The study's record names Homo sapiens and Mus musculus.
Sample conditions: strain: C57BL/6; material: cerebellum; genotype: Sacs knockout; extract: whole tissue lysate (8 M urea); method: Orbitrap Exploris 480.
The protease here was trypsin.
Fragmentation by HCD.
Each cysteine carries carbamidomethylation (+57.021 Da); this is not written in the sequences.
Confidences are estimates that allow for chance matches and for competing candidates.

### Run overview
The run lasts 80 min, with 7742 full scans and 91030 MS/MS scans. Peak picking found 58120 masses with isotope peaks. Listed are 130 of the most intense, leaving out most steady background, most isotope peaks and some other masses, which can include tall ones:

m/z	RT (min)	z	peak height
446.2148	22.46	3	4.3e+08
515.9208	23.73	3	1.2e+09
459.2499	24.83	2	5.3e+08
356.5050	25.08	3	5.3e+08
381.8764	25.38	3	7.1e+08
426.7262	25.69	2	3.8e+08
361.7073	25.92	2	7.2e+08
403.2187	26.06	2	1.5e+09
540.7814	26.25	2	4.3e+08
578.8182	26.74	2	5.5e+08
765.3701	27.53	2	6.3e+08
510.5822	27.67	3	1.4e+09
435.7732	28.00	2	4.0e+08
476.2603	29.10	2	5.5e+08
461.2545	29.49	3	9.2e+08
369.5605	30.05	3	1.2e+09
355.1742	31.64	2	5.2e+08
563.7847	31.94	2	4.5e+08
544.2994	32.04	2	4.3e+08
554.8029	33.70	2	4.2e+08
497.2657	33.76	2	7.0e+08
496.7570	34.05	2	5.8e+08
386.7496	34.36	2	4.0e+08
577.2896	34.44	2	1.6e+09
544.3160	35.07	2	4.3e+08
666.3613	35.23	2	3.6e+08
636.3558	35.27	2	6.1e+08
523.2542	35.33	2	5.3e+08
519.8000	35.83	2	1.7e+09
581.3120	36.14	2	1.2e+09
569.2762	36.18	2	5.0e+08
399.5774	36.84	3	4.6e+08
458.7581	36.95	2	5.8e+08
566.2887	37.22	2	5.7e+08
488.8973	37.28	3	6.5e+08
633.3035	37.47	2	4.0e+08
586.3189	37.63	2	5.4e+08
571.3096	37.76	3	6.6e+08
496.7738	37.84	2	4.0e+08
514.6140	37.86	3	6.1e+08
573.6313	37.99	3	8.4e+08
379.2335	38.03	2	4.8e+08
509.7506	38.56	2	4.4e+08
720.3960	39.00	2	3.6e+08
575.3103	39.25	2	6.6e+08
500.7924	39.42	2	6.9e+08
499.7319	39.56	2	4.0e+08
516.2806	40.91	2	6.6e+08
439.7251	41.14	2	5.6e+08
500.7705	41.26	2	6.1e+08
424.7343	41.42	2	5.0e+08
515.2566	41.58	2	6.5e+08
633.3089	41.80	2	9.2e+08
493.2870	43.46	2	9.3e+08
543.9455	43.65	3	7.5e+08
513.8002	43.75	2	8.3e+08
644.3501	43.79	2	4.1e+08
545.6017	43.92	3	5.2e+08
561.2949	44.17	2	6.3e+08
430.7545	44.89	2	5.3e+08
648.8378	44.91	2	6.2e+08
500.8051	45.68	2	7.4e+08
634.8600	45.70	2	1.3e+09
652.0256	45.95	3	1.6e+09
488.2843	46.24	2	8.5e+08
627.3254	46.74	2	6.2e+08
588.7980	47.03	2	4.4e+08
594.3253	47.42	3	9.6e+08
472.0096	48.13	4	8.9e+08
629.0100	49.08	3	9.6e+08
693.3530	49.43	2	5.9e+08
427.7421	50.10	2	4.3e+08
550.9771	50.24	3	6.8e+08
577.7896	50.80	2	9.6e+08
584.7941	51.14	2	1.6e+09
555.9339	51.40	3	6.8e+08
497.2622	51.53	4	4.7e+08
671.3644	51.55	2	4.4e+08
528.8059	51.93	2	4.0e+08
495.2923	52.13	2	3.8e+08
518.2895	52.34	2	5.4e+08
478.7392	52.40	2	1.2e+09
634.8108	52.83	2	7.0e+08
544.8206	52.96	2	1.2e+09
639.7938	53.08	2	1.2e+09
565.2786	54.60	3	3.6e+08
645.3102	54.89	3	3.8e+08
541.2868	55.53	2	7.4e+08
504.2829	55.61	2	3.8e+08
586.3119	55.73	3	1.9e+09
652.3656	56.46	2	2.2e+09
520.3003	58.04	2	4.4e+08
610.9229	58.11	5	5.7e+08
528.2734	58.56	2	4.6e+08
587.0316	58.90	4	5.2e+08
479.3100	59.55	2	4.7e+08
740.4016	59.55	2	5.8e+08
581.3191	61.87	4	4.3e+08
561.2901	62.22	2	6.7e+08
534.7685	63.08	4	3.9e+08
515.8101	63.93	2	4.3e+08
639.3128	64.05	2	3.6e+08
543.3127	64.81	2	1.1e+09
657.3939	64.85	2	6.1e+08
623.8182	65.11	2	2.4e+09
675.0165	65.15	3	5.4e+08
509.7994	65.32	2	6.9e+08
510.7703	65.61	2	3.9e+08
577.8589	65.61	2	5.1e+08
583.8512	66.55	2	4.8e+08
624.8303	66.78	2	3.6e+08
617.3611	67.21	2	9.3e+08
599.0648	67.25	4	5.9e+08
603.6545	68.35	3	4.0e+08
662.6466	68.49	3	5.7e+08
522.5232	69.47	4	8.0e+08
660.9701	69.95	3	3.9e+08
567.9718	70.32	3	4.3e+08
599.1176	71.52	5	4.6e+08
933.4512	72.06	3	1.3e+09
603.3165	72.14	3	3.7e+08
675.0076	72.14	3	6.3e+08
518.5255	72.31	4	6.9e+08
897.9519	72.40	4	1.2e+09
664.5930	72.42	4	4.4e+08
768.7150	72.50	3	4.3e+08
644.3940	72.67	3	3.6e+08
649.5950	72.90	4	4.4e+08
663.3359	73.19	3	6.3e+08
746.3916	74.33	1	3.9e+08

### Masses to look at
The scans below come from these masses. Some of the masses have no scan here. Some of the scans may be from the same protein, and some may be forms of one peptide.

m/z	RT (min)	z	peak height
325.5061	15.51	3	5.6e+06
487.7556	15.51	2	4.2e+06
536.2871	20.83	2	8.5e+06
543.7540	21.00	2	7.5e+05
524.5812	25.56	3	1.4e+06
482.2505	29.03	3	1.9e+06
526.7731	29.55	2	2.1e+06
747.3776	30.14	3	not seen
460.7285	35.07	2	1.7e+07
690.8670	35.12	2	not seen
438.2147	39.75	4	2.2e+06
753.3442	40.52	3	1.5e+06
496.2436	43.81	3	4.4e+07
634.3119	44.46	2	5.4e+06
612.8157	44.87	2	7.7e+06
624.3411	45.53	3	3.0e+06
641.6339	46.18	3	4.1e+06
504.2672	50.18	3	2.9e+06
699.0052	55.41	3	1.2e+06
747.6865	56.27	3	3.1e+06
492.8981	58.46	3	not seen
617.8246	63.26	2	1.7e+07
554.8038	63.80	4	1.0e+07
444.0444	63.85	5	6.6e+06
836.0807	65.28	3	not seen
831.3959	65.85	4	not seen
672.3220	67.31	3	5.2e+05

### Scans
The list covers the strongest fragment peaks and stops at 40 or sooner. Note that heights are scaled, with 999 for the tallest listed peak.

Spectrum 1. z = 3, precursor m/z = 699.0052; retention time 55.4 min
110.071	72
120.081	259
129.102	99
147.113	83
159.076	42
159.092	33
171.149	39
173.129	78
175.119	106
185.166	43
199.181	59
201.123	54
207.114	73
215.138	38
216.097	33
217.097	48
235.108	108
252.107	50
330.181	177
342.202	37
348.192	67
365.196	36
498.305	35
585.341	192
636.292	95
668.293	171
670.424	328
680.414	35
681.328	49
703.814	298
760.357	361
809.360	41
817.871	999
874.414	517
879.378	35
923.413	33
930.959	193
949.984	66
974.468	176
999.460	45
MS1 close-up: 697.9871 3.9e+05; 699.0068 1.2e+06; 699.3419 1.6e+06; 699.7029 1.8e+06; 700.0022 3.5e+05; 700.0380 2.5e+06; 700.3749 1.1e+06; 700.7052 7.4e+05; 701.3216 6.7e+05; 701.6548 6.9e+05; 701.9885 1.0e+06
Fragment matches: 120.081 [immonium F], 159.076 [internal SA], 173.129 [internal SL-CO], 175.119 [y1], 201.123 [internal SL], 207.114 [a2], 216.097 [y4-NH3^2+], 217.097 [b2-H2O], 235.108 [b2], 330.181 [b3-H2O], 342.202 [internal LID], 348.192 [b3], 636.292 [y6], 668.293 [y13^2+], 703.814 [y14^2+], 760.357 [y15^2+], 809.360 [y16-NH3^2+], 817.871 [y16^2+], 874.414 [y17^2+], 879.378 [y9], 930.959 [y18^2+], 974.468 [y19^2+]
Best hit: FSLIDLAGNERGADTSSADR, 0.99

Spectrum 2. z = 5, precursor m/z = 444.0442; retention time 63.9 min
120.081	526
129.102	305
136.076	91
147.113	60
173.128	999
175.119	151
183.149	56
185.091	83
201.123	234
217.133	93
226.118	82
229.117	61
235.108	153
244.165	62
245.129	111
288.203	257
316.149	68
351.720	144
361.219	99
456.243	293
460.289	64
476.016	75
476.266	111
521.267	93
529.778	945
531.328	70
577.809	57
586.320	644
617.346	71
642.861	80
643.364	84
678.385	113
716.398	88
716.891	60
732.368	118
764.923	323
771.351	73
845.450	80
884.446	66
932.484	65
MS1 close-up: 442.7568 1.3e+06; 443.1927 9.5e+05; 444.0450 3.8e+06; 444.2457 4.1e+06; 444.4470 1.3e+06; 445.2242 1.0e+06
Fragment matches: 120.081 [immonium F], 173.128 [a2], 175.119 [y1], 201.123 [b2], 217.133 [internal PF-CO], 229.117 [internal LD], 235.108 [internal FS], 245.129 [internal PF], 288.203 [y2], 316.149 [b3], 456.243 [y7^2+], 521.267 [y8-NH3^2+], 529.778 [y8^2+], 577.809 [y9-NH3^2+], 586.320 [y9^2+], 617.346 [internal PFKPF], 642.861 [y10^2+], 643.364 [y10^2+ isotope], 716.398 [y11^2+], 764.923 [y12^2+], 932.484 [b8]
Best hit: SLDPFKPFIIFSNRHEIR, 0.99

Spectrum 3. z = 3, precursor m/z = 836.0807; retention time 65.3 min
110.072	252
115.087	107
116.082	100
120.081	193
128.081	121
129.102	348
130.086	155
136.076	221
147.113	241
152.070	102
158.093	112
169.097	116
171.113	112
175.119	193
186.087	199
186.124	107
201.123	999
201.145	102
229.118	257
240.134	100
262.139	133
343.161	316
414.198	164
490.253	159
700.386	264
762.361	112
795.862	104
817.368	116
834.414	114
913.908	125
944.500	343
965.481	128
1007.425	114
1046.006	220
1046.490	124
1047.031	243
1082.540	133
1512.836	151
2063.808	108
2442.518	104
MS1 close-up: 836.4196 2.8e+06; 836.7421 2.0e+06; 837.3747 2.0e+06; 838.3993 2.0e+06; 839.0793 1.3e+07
Fragment matches: none
Best hit: none found

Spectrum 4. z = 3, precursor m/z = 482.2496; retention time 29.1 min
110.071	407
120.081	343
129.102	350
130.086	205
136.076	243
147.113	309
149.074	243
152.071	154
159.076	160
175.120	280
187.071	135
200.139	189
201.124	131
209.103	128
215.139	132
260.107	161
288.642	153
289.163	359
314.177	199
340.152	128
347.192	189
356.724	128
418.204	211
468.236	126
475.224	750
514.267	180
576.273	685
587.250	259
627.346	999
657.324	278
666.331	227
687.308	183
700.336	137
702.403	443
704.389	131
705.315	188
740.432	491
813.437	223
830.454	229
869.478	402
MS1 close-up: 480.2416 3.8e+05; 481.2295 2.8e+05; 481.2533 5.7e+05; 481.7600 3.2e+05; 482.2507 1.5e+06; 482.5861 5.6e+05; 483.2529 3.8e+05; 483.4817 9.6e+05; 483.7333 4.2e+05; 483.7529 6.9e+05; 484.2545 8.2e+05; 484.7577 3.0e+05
Fragment matches: 159.076 [internal TG], 175.120 [y1], 187.071 [internal GE], 215.139 [a2], 288.642 [y5^2+], 289.163 [y2], 314.177 [b5^2+], 418.204 [y3], 475.224 [y4], 514.267 [b9^2+], 576.273 [y5], 627.346 [b5], 657.324 [y11-H2O^2+], 666.331 [y11^2+], 687.308 [y6-H2O], 705.315 [y6], 740.432 [b6], 869.478 [b7]
Best hit: IERIDLETGENR, 0.99

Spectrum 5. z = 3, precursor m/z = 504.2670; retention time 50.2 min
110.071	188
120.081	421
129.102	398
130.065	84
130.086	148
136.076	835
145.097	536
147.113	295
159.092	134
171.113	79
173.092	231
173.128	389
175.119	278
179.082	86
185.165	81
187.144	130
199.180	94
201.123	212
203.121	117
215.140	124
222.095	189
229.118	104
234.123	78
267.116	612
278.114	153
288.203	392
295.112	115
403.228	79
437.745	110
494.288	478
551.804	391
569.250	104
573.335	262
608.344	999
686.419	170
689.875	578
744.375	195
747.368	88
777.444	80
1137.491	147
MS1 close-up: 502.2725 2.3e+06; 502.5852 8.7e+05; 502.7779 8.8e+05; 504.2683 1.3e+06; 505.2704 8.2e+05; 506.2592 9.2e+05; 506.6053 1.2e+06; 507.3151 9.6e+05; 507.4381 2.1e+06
Fragment matches: 136.076 [immonium Y], 173.128 [internal LS-CO], 175.119 [y1], 201.123 [internal LS], 229.118 [internal LD], 267.116 [a2], 295.112 [b2], 437.745 [y7^2+], 494.288 [y8^2+], 551.804 [y9^2+], 608.344 [y10^2+], 689.875 [y11^2+], 744.375 [y6-NH3]
Best hit: MYLDLLSQSQRR picked at isotope +1, 0.99

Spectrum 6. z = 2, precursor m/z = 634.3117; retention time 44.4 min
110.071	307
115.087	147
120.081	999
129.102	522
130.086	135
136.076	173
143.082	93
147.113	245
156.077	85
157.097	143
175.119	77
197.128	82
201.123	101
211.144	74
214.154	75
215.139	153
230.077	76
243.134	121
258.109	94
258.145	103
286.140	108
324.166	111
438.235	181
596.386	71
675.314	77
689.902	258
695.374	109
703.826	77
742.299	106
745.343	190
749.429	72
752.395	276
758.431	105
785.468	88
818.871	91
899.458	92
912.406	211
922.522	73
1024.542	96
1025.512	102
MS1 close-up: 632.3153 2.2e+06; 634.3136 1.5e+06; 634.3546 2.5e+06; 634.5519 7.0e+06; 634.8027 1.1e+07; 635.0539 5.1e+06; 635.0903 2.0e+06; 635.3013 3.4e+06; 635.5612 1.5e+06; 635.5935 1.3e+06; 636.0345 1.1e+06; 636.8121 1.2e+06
Fragment matches: 110.071 [immonium H], 156.077 [y1], 215.139 [a2], 243.134 [b2], 324.166 [y3], 742.299 [y7], 912.406 [y9]
Best hit: ELLGLEDSSPAH, 0.90

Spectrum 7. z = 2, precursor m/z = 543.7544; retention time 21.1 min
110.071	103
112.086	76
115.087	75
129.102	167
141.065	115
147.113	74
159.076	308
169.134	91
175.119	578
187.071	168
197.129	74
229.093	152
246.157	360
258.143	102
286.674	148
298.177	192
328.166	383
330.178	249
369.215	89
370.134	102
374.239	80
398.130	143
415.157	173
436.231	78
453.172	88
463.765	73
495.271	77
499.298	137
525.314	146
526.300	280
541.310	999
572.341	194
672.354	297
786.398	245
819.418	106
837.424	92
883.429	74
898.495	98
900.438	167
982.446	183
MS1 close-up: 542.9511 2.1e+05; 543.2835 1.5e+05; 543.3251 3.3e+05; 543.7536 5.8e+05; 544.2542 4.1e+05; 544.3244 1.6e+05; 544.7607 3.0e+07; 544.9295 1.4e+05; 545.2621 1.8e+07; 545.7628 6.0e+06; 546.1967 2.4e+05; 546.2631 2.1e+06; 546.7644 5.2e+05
Fragment matches: 112.086 [immonium R-NH3], 159.076 [a2], 175.119 [y1], 187.071 [b2], 229.093 [internal NN], 246.157 [y2], 328.166 [y6-NH3^2+], 398.130 [b4-NH3], 415.157 [b4], 541.310 [y5], 672.354 [y6], 786.398 [y7], 900.438 [y8]
Best hit: DANNMP[+15.9949]VT[-18.0106]AR, 0.60 or DANNM[+15.9949]PVT[-18.0106]AR, 0.30
These differ only in where the modification sits.

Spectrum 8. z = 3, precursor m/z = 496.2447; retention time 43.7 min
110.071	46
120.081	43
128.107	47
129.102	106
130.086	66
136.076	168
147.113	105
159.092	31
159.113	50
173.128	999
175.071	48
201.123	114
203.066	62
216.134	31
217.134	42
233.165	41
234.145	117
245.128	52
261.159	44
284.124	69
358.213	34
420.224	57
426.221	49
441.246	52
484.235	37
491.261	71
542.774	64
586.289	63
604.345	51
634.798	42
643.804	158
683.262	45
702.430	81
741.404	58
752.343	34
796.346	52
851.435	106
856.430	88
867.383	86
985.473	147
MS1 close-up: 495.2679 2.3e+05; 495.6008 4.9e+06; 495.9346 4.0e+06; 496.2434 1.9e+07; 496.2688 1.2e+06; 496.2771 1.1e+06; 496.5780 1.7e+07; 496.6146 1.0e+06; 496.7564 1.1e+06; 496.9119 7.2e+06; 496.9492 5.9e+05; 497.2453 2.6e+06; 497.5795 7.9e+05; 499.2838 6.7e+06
Fragment matches: 110.071 [immonium H], 129.102 [y1-H2O], 130.086 [y1-NH3], 147.113 [y1], 159.092 [immonium W], 173.128 [a2], 175.071 [internal DS-CO], 201.123 [b2], 203.066 [internal DS], 216.134 [y2-H2O], 234.145 [y2], 420.224 [y3], 484.235 [b5-H2O], 491.261 [y4], 542.774 [y9^2+], 586.289 [y10^2+], 604.345 [y5], 634.798 [y11-H2O^2+], 643.804 [y11^2+], 741.404 [y6], 856.430 [y7], 985.473 [y8]
Best hit: SIDSVEDHLAWSK, 0.99

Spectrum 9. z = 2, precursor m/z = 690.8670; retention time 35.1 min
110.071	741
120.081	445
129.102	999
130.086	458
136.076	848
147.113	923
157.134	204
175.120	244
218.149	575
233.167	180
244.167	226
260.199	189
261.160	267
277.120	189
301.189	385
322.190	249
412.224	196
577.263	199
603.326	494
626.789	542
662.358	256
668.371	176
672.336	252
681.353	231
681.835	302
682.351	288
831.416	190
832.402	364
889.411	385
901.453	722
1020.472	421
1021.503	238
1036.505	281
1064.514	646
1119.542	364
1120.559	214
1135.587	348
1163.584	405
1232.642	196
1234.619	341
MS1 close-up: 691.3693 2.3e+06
Fragment matches: 120.081 [immonium F], 129.102 [y1-H2O], 130.086 [y1-NH3], 136.076 [immonium Y], 147.113 [y1], 218.149 [y2], 233.167 [internal FI-CO], 261.160 [internal FI], 603.326 [b5], 681.353 [y6], 682.351 [p-NH3^2+], 901.453 [b8], 1064.514 [b9], 1135.587 [a10], 1163.584 [b10], 1234.619 [b11]
Best hit: REGFIPSNYVAK, 0.99

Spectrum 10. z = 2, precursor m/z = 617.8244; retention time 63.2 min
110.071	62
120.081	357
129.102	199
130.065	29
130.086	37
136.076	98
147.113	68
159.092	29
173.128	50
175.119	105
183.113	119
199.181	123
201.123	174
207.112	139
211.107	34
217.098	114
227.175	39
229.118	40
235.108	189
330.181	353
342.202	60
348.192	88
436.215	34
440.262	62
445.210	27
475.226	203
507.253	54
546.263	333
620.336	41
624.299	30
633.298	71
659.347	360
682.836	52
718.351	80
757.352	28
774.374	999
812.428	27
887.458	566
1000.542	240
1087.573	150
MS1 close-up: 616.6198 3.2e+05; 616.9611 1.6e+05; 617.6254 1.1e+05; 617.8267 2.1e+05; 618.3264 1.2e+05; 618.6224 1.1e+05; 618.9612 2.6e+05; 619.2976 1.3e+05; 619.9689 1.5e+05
Relative to scan 1, this peptide measures about 860.36 Da lighter. Shared peaks include that scan's b2, b3 and y1. Shifted by that mass, divided by the ion's charge: that scan's y15^2+ to 330.181 (y6^2+ here).
Fragment matches: 120.081 [immonium F], 173.128 [internal SL-CO], 175.119 [y1], 183.113 [internal SL-H2O], 199.181 [internal LI-CO], 201.123 [internal SL], 207.112 [a2], 217.098 [b2-H2O], 227.175 [internal LI], 229.118 [internal ID], 235.108 [b2], 330.181 [y6^2+], 342.202 [internal LID], 348.192 [b3], 475.226 [y4], 546.263 [y5], 659.347 [y6], 757.352 [y7-NH3], 774.374 [y7], 887.458 [y8], 1000.542 [y9], 1087.573 [y10]
Best hit: FSLIDLAGNER, 0.99

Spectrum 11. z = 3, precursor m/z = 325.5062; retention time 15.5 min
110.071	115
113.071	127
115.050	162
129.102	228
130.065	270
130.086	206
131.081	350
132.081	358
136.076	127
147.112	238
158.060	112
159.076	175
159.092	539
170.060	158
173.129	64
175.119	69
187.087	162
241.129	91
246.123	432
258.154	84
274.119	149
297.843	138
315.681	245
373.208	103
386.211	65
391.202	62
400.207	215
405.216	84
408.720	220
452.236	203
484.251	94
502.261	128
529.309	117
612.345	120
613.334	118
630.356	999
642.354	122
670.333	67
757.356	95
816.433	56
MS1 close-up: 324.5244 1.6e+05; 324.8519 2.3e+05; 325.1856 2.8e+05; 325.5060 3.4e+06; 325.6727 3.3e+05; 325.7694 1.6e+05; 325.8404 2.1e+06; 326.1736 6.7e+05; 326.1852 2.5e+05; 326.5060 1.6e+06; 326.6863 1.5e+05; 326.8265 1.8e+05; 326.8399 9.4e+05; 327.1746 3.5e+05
Fragment matches: 129.102 [y1-H2O], 130.086 [y1-NH3], 131.081 [a2], 147.112 [y1], 159.076 [b2], 159.092 [immonium W], 246.123 [internal SW-CO], 258.154 [internal TR], 274.119 [internal SW], 315.681 [y5^2+], 373.208 [y3], 400.207 [y6-NH3^2+], 408.720 [y6^2+], 452.236 [y7^2+], 484.251 [internal TRPE], 529.309 [y4], 612.345 [y5-H2O], 613.334 [y5-NH3], 630.356 [y5], 816.433 [y6]
Best hit: ASWTRPEK, 0.99

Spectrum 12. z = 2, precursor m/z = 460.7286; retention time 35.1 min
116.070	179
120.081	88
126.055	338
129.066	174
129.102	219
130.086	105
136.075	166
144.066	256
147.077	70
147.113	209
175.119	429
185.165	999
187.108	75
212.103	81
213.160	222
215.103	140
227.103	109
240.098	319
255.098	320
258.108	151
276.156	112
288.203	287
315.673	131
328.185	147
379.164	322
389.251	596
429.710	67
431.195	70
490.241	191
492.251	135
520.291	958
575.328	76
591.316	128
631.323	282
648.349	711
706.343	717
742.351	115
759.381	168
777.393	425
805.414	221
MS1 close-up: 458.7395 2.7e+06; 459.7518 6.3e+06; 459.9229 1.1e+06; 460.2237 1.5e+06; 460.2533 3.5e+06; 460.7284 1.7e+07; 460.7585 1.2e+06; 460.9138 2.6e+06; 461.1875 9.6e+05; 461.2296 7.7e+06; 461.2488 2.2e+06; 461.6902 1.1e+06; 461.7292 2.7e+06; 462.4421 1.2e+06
Fragment matches: 116.070 [a1], 144.066 [b1], 175.119 [y1], 240.098 [internal EQ-H2O], 255.098 [b2-H2O], 258.108 [internal EQ], 288.203 [y2], 315.673 [y5-H2O^2+], 389.251 [y3], 520.291 [y4], 631.323 [y5-NH3], 648.349 [y5], 759.381 [y6-H2O], 777.393 [y6]
Best hit: [+42.0106]-TEQMTLR, 0.99

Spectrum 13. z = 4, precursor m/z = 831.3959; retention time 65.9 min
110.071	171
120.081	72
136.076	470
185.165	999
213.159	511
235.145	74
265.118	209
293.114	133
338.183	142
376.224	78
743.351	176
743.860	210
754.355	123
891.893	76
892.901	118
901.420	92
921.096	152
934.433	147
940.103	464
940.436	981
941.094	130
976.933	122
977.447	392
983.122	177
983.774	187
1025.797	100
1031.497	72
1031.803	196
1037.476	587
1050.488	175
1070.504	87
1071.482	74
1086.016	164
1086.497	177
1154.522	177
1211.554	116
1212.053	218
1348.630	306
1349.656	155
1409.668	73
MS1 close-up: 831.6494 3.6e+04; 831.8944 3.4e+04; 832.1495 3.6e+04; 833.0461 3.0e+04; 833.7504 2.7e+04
Fragment matches: 110.071 [immonium H], 120.081 [immonium F], 136.076 [immonium Y], 185.165 [a2], 213.159 [b2], 265.118 [internal YE-CO], 293.114 [internal YE], 338.183 [y2], 376.224 [b3], 743.351 [y11^2+], 754.355 [y5], 891.893 [y13^2+], 901.420 [y6], 921.096 [y22^3+], 940.103 [y23^3+], 940.436 [y23^3+ isotope], 976.933 [y15^2+], 983.122 [y24^3+], 1037.476 [y25^3+], 1050.488 [y16^2+], 1070.504 [y26^3+], 1086.016 [y17^2+], 1154.522 [y18^2+], 1211.554 [b21^2+], 1212.053 [b21^2+ isotope], 1348.630 [y10], 1409.668 [y23^2+]
Best hit: IVYEGPELNHAFGLCHHGNYLFWTEYR, 0.99

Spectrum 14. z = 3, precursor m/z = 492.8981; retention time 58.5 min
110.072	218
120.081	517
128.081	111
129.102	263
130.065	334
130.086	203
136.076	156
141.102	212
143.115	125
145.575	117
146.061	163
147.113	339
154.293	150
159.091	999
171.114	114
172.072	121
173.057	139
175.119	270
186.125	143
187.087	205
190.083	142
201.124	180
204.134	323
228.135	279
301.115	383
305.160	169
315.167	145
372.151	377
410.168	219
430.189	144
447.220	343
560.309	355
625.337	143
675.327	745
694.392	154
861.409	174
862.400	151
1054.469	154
Fragment matches: 129.102 [y1-H2O], 130.086 [y1-NH3], 147.113 [y1], 159.091 [immonium W], 173.057 [b2], 186.125 [y2-H2O], 204.134 [y2], 228.135 [internal LN], 301.115 [b3], 315.167 [y3-H2O], 372.151 [b4], 430.189 [y4-NH3], 447.220 [y4], 560.309 [y5], 675.327 [y6], 861.409 [y7]
Best hit: DGQAMLWDLNEGK, 0.99

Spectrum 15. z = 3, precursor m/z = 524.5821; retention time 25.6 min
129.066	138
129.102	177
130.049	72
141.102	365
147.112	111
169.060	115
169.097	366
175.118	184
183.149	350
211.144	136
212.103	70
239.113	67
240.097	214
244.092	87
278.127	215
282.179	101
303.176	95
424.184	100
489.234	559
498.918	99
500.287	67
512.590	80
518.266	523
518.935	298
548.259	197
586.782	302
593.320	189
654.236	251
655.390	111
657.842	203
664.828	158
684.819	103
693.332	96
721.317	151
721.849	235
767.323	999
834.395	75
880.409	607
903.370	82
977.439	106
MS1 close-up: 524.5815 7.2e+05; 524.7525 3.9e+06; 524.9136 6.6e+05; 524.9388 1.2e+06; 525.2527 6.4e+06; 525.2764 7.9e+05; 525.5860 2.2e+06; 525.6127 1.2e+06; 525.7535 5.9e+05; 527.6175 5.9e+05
Fragment matches: none
Best hit: none found

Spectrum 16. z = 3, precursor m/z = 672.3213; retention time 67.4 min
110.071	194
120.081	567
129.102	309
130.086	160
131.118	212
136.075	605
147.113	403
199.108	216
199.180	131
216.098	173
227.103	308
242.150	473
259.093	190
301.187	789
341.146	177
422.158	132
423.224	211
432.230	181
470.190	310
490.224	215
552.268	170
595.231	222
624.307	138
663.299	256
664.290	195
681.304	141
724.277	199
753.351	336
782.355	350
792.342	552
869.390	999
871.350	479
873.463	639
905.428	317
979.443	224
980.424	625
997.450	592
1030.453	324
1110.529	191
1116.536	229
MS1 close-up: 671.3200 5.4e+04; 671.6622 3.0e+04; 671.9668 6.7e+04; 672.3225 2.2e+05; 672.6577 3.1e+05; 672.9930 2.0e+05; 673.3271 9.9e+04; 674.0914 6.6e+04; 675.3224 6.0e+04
Fragment matches: 120.081 [immonium F], 129.102 [y1-H2O], 130.086 [y1-NH3], 136.075 [immonium Y], 147.113 [y1], 216.098 [internal QS], 242.150 [b2], 259.093 [internal EE], 422.158 [internal EYE], 423.224 [y3], 490.224 [y8-H2O^2+], 552.268 [y4], 663.299 [b5], 664.290 [y5-NH3], 681.304 [y5], 782.355 [y6], 792.342 [b6], 869.390 [y7], 905.428 [b7], 979.443 [y8-H2O], 980.424 [y8-NH3], 997.450 [y8], 1110.529 [y9]
Best hit: LQEYEEIIQSTEEFEK, 0.99

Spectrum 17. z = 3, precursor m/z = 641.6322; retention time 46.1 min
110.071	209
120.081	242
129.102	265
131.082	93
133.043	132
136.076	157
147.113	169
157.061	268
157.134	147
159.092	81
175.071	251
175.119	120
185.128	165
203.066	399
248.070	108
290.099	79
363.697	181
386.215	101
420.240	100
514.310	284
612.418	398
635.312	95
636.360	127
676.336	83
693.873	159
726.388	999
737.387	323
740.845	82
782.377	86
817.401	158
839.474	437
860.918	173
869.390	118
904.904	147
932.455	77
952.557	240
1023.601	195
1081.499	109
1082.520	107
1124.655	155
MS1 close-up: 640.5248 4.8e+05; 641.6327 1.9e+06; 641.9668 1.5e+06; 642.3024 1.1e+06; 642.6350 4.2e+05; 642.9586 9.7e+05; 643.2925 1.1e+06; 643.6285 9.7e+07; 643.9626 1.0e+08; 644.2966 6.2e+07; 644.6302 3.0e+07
Fragment matches: 120.081 [immonium F], 133.043 [immonium C(cam)], 157.134 [internal AI-CO], 175.071 [a2], 175.119 [y1], 185.128 [internal AI], 203.066 [b2], 248.070 [internal SC], 290.099 [b3], 363.697 [y6^2+], 386.215 [y3], 420.240 [y7^2+], 514.310 [y4], 636.360 [y11^2+], 693.873 [y12^2+], 726.388 [y6], 737.387 [y13^2+], 817.401 [y14^2+], 839.474 [y7], 860.918 [y15^2+], 952.557 [y8], 1023.601 [y9]
Best hit: SDSCSDFTAILPDKPNR, 0.99

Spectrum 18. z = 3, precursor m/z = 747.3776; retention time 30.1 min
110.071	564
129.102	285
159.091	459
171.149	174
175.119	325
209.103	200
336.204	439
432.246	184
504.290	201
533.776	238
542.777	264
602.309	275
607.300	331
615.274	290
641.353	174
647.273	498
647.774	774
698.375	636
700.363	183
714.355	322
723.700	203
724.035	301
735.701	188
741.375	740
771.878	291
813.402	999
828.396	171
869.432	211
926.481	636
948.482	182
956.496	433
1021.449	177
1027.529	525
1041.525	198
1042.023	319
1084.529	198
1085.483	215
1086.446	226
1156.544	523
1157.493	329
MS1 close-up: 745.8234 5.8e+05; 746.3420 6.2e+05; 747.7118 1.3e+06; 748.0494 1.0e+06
Fragment matches: 110.071 [immonium H], 159.091 [immonium W], 175.119 [y1], 504.290 [y4], 533.776 [b9-H2O^2+], 542.777 [b9^2+], 602.309 [b5], 607.300 [b10^2+], 641.353 [y5], 698.375 [y6], 714.355 [b12^2+], 723.700 [y18^3+], 724.035 [y18^3+ isotope], 741.375 [p-H2O^3+], 771.878 [b13^2+], 813.402 [y7], 828.396 [b7], 926.481 [y8], 948.482 [y16^2+], 956.496 [b8], 1027.529 [y9], 1041.525 [y17^2+], 1042.023 [y17^2+ isotope]
Best hit: ASWTRPEKQETLDGHMVVR, 0.99

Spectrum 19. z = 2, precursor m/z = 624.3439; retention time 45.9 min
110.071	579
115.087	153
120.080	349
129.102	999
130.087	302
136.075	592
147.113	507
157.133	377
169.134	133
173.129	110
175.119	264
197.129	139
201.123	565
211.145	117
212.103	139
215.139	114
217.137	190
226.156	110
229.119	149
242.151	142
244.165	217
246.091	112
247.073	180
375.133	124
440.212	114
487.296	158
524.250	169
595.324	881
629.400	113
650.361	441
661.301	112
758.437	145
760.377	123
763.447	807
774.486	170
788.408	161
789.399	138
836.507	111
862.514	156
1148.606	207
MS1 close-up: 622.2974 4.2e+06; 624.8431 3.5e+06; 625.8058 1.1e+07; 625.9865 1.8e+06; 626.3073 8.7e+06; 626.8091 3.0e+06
Fragment matches: 129.102 [a2], 136.075 [immonium Y], 175.119 [y1], 487.296 [y4], 650.361 [y5], 763.447 [y6], 862.514 [y7], 1148.606 [y10]
Best hit: VGDNVLYLAQR, 0.90

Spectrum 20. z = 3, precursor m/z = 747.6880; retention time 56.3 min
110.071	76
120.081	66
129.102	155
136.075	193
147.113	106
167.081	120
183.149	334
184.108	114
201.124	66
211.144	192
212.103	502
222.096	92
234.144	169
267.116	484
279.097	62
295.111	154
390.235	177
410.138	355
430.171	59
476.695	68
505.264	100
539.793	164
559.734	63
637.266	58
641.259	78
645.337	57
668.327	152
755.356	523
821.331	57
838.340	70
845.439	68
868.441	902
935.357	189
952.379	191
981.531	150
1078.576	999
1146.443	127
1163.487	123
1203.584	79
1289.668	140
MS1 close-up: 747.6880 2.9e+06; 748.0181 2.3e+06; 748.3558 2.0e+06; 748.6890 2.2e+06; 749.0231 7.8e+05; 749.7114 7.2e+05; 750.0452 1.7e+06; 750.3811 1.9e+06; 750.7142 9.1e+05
Fragment matches: 129.102 [y1-H2O], 136.075 [immonium Y], 147.113 [y1], 183.149 [internal PI-CO], 184.108 [internal NP-CO], 201.124 [internal IS], 211.144 [internal PI], 212.103 [internal NP], 234.144 [y2], 267.116 [a2], 279.097 [internal YD], 295.111 [b2], 390.235 [y4], 410.138 [b3], 430.171 [internal NSNN], 505.264 [y5], 539.793 [y10^2+], 637.266 [b5], 645.337 [y12^2+], 668.327 [y6], 755.356 [y7], 838.340 [b7], 868.441 [y8], 935.357 [b8-NH3], 952.379 [b8], 981.531 [y9], 1078.576 [y10], 1146.443 [b10-NH3], 1163.487 [b10], 1289.668 [y12]
Best hit: MYDLNSNNPNPIISYDGVSK, 0.99

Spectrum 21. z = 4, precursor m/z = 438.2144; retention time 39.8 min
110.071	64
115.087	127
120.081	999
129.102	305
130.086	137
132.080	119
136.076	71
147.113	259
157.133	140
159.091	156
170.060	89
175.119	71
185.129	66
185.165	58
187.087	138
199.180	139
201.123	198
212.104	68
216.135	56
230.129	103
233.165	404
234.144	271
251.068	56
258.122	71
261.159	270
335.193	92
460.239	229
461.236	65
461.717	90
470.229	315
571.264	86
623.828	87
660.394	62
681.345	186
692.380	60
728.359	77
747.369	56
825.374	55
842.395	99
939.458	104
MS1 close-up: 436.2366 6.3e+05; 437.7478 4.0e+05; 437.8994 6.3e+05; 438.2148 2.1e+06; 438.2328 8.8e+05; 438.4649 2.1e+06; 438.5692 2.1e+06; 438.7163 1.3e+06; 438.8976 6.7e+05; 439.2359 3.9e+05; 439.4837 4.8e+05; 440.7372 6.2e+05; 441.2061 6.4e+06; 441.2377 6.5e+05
Fragment matches: 110.071 [immonium H], 120.081 [immonium F], 129.102 [y1-H2O], 130.086 [y1-NH3], 147.113 [y1], 159.091 [immonium W], 201.123 [internal VT], 216.135 [y2-H2O], 230.129 [a2], 233.165 [internal IF-CO], 234.144 [y2], 258.122 [b2], 261.159 [internal IF], 335.193 [y3], 623.828 [y11^2+], 681.345 [y12^2+]
Best hit: AWMDGSHRDIFVTSK, 0.90

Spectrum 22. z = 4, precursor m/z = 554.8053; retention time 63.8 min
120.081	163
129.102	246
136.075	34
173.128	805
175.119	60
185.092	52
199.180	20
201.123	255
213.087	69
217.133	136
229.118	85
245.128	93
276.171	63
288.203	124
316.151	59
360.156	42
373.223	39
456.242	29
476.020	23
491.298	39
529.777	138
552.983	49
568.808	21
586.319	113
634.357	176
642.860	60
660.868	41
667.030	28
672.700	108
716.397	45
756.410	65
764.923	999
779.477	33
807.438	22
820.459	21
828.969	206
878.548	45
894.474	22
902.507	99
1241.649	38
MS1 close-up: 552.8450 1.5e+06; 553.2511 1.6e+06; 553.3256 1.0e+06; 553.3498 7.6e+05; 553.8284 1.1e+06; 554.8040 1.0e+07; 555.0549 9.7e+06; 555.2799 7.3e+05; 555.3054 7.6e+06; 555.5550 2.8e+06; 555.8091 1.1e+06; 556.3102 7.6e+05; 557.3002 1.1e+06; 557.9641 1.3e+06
The same neutral mass as scan 2, in a different charge state and at about the same time. Shared peaks include that scan's y1, y2, y7^2+, y8^2+, y9^2+, y10^2+, y11^2+ and y12^2+.
Fragment matches: 120.081 [immonium F], 173.128 [a2], 175.119 [y1], 185.092 [internal DP-CO], 201.123 [b2], 213.087 [internal DP], 217.133 [internal PF-CO], 229.118 [internal LD], 245.128 [internal PF], 276.171 [internal FK], 288.203 [y2], 316.151 [b3], 360.156 [internal DPF], 373.223 [internal PFK], 456.242 [y7^2+], 476.020 [y15^4+], 529.777 [y8^2+], 552.983 [y13^3+], 586.319 [y9^2+], 634.357 [y15^3+], 642.860 [y10^2+], 672.700 [y16^3+], 716.397 [y11^2+], 756.410 [y12-NH3^2+], 764.923 [y12^2+], 820.459 [y13-NH3^2+], 828.969 [y13^2+], 902.507 [y14^2+]
Best hit: SLDPFKPFIIFSNRHEIR, 0.99

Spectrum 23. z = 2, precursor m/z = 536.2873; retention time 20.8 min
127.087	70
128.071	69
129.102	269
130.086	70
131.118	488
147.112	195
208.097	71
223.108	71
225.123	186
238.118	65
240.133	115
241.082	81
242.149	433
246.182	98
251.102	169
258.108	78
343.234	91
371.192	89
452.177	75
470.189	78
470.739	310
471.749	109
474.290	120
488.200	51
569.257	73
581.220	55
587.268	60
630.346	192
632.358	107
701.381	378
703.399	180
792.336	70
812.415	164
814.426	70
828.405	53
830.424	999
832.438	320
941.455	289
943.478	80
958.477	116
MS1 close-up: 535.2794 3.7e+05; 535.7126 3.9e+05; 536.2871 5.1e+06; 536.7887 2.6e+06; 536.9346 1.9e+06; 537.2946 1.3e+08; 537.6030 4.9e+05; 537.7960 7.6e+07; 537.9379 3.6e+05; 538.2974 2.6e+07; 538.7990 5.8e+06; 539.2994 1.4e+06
Fragment matches: 129.102 [y1-H2O], 130.086 [y1-NH3], 147.112 [y1], 225.123 [b2-NH3], 242.149 [b2], 246.182 [y2], 258.108 [internal QE], 371.192 [b3], 470.739 [y8-H2O^2+], 569.257 [b5], 632.358 [y5], 701.381 [y6], 812.415 [y7-H2O], 830.424 [y7], 941.455 [y8-NH3], 958.477 [y8]
Best hit: IQES[-18.0106]EEKVK, 0.75 or IQESEE[-18.0106]KVK, 0.10 or other, 0.15
These differ only in where the modification sits.

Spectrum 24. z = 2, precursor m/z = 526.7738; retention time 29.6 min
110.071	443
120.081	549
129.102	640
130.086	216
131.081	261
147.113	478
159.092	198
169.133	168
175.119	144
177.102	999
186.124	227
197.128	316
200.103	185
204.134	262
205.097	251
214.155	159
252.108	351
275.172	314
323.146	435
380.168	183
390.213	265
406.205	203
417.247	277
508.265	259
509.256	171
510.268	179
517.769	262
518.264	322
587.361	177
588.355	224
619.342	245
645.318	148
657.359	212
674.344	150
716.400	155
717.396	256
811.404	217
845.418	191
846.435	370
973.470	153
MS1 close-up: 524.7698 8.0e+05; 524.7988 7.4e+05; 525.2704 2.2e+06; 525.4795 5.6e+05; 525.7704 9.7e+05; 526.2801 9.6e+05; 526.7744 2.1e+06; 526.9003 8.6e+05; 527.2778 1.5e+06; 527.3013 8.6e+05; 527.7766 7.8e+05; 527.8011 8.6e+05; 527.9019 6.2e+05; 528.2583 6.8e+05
Fragment matches: 110.071 [immonium H], 120.081 [immonium F], 129.102 [y1-H2O], 130.086 [y1-NH3], 147.113 [y1], 159.092 [immonium W], 186.124 [y2-H2O], 204.134 [y2], 214.155 [a2], 390.213 [y3], 406.205 [y6^2+], 508.265 [b4-H2O], 509.256 [b4-NH3], 517.769 [p-H2O^2+], 518.264 [p-NH3^2+], 645.318 [b5-H2O], 674.344 [y5], 811.404 [y6]
Best hit: QLHFHWGK, 0.99

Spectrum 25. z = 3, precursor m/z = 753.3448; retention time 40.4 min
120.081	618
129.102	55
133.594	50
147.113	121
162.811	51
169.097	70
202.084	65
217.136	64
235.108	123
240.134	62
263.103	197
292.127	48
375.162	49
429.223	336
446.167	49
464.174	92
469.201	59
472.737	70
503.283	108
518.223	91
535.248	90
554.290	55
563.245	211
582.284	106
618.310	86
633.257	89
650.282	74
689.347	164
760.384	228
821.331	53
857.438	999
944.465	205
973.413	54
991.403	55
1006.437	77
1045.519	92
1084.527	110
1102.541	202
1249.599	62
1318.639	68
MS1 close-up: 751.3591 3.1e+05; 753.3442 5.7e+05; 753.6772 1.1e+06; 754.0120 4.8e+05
Fragment matches: 120.081 [immonium F], 129.102 [y1-H2O], 147.113 [y1], 169.097 [internal PA], 202.084 [internal SN], 235.108 [a2], 240.134 [internal PAA], 263.103 [b2], 292.127 [internal SFG], 429.223 [y8^2+], 446.167 [b4-H2O], 464.174 [b4], 469.201 [internal PAADN], 472.737 [y9^2+], 503.283 [y4], 535.248 [a5], 563.245 [b5], 618.310 [y5], 633.257 [b6-NH3], 650.282 [b6], 689.347 [y6], 760.384 [y7], 857.438 [y8], 944.465 [y9], 991.403 [b10-H2O], 1045.519 [y10], 1084.527 [y11-H2O], 1102.541 [y11], 1249.599 [y12], 1318.639 [y13-H2O]
Best hit: FDSNVSGQSSFGTSPAADNIEK, 0.99

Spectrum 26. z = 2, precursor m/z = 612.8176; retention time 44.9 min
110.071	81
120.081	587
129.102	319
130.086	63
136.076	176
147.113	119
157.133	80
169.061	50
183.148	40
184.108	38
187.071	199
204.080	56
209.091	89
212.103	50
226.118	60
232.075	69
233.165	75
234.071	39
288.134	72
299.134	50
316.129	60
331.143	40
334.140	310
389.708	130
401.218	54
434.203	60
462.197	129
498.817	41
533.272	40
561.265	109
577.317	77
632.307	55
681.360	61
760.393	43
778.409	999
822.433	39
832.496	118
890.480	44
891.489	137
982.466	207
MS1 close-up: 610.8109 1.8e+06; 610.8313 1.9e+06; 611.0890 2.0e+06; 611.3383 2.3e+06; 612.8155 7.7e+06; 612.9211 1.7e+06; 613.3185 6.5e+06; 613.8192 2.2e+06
Fragment matches: 120.081 [immonium F], 129.102 [y1-H2O], 130.086 [y1-NH3], 136.076 [immonium Y], 147.113 [y1], 169.061 [b2-H2O], 187.071 [b2], 299.134 [internal PSN], 316.129 [b3-H2O], 334.140 [b3], 389.708 [y7^2+], 462.197 [internal PSNY], 561.265 [internal PSNYV], 632.307 [internal PSNYVA], 681.360 [y6], 760.393 [y7-H2O], 778.409 [y7], 891.489 [y8]
Best hit: EGFIPSNYVAK, 0.99

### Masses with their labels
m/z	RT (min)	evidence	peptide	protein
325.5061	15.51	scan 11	ASWTRPEK	Ncam1
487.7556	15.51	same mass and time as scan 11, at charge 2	ASWTRPEK	Ncam1
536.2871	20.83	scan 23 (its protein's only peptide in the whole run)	IQES[-18.0106]EEKVK (site uncertain)	HOATZ (rests on one peptide)
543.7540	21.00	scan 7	DANNMP[+15.9949]VT[-18.0106]AR (site uncertain)	a variant or close relative of Prdx6
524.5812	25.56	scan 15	unlabelled	-
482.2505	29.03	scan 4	IERIDLETGENR	Lrp1
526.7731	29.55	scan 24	QLHFHWGK	Ca7
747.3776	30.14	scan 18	ASWTRPEKQETLDGHMVVR	Ncam1
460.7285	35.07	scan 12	[+42.0106]-TEQMTLR	Rack1
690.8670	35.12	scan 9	REGFIPSNYVAK	Lyn
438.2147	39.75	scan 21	AWMDGSHRDIFVTSK	Lrp1
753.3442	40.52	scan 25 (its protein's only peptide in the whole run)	FDSNVSGQSSFGTSPAADNIEK	Ociad1 (rests on one peptide)
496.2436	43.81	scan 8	SIDSVEDHLAWSK	Prdx6
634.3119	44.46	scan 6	ELLGLEDSSPAH	Pgbd5
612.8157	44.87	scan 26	EGFIPSNYVAK	Lyn
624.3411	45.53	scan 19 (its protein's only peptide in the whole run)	VGDNVLYLAQR	Fdx2 (rests on one peptide)
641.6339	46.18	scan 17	SDSCSDFTAILPDKPNR	Rgs8
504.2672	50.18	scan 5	MYLDLLSQSQRR picked at isotope +1	Rgs8
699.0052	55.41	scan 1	FSLIDLAGNERGADTSSADR	Kif2a
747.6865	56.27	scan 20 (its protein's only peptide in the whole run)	MYDLNSNNPNPIISYDGVSK	Mlst8 (rests on one peptide)
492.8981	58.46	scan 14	DGQAMLWDLNEGK	Rack1
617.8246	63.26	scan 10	FSLIDLAGNER	Kif2a
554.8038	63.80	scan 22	SLDPFKPFIIFSNRHEIR	Lrp1
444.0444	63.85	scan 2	SLDPFKPFIIFSNRHEIR	Lrp1
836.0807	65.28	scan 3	unlabelled	-
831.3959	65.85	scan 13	IVYEGPELNHAFGLCHHGNYLFWTEYR	Lrp1
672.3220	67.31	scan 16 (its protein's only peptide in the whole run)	LQEYEEIIQSTEEFEK	Zw10 (rests on one peptide)

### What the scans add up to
- Scans 1 and 10: 2 peptides of Kinesin-like protein KIF2A (Kif2a, P28740). These scans cover residues 452-471 of its 705 residues.
- Scans 2, 4, 13, 21 and 22: 4 peptides of Prolow-density lipoprotein receptor-related protein 1 (Lrp1, Q91ZX7). These scans cover residues 683-697, 736-762, 1264-1281 and 2077-2088 of its 4545 residues.
- Scans 5 and 17: 2 peptides of Regulator of G-protein signaling 8 (Rgs8, Q8BXT1). These scans cover residues 24-40 and 167-178 of its 180 residues.
- Scans 7 and 8: 2 peptides of Peroxiredoxin-6 (Prdx6, O08709) or of its close relatives.
- Scans 9 and 26: 2 peptides of Tyrosine-protein kinase Lyn (Lyn, P25911). These scans cover residues 109-120 of its 512 residues.
- Scans 11 and 18: 2 peptides of Neural cell adhesion molecule 1 (Ncam1, A0A0A6YY91). These scans cover residues 313-331 of its 1089 residues.
- Scans 12 and 14: 2 peptides of Small ribosomal subunit protein RACK1 (Rack1, P68040). These scans cover residues 2-8 and 213-225 of its 317 residues.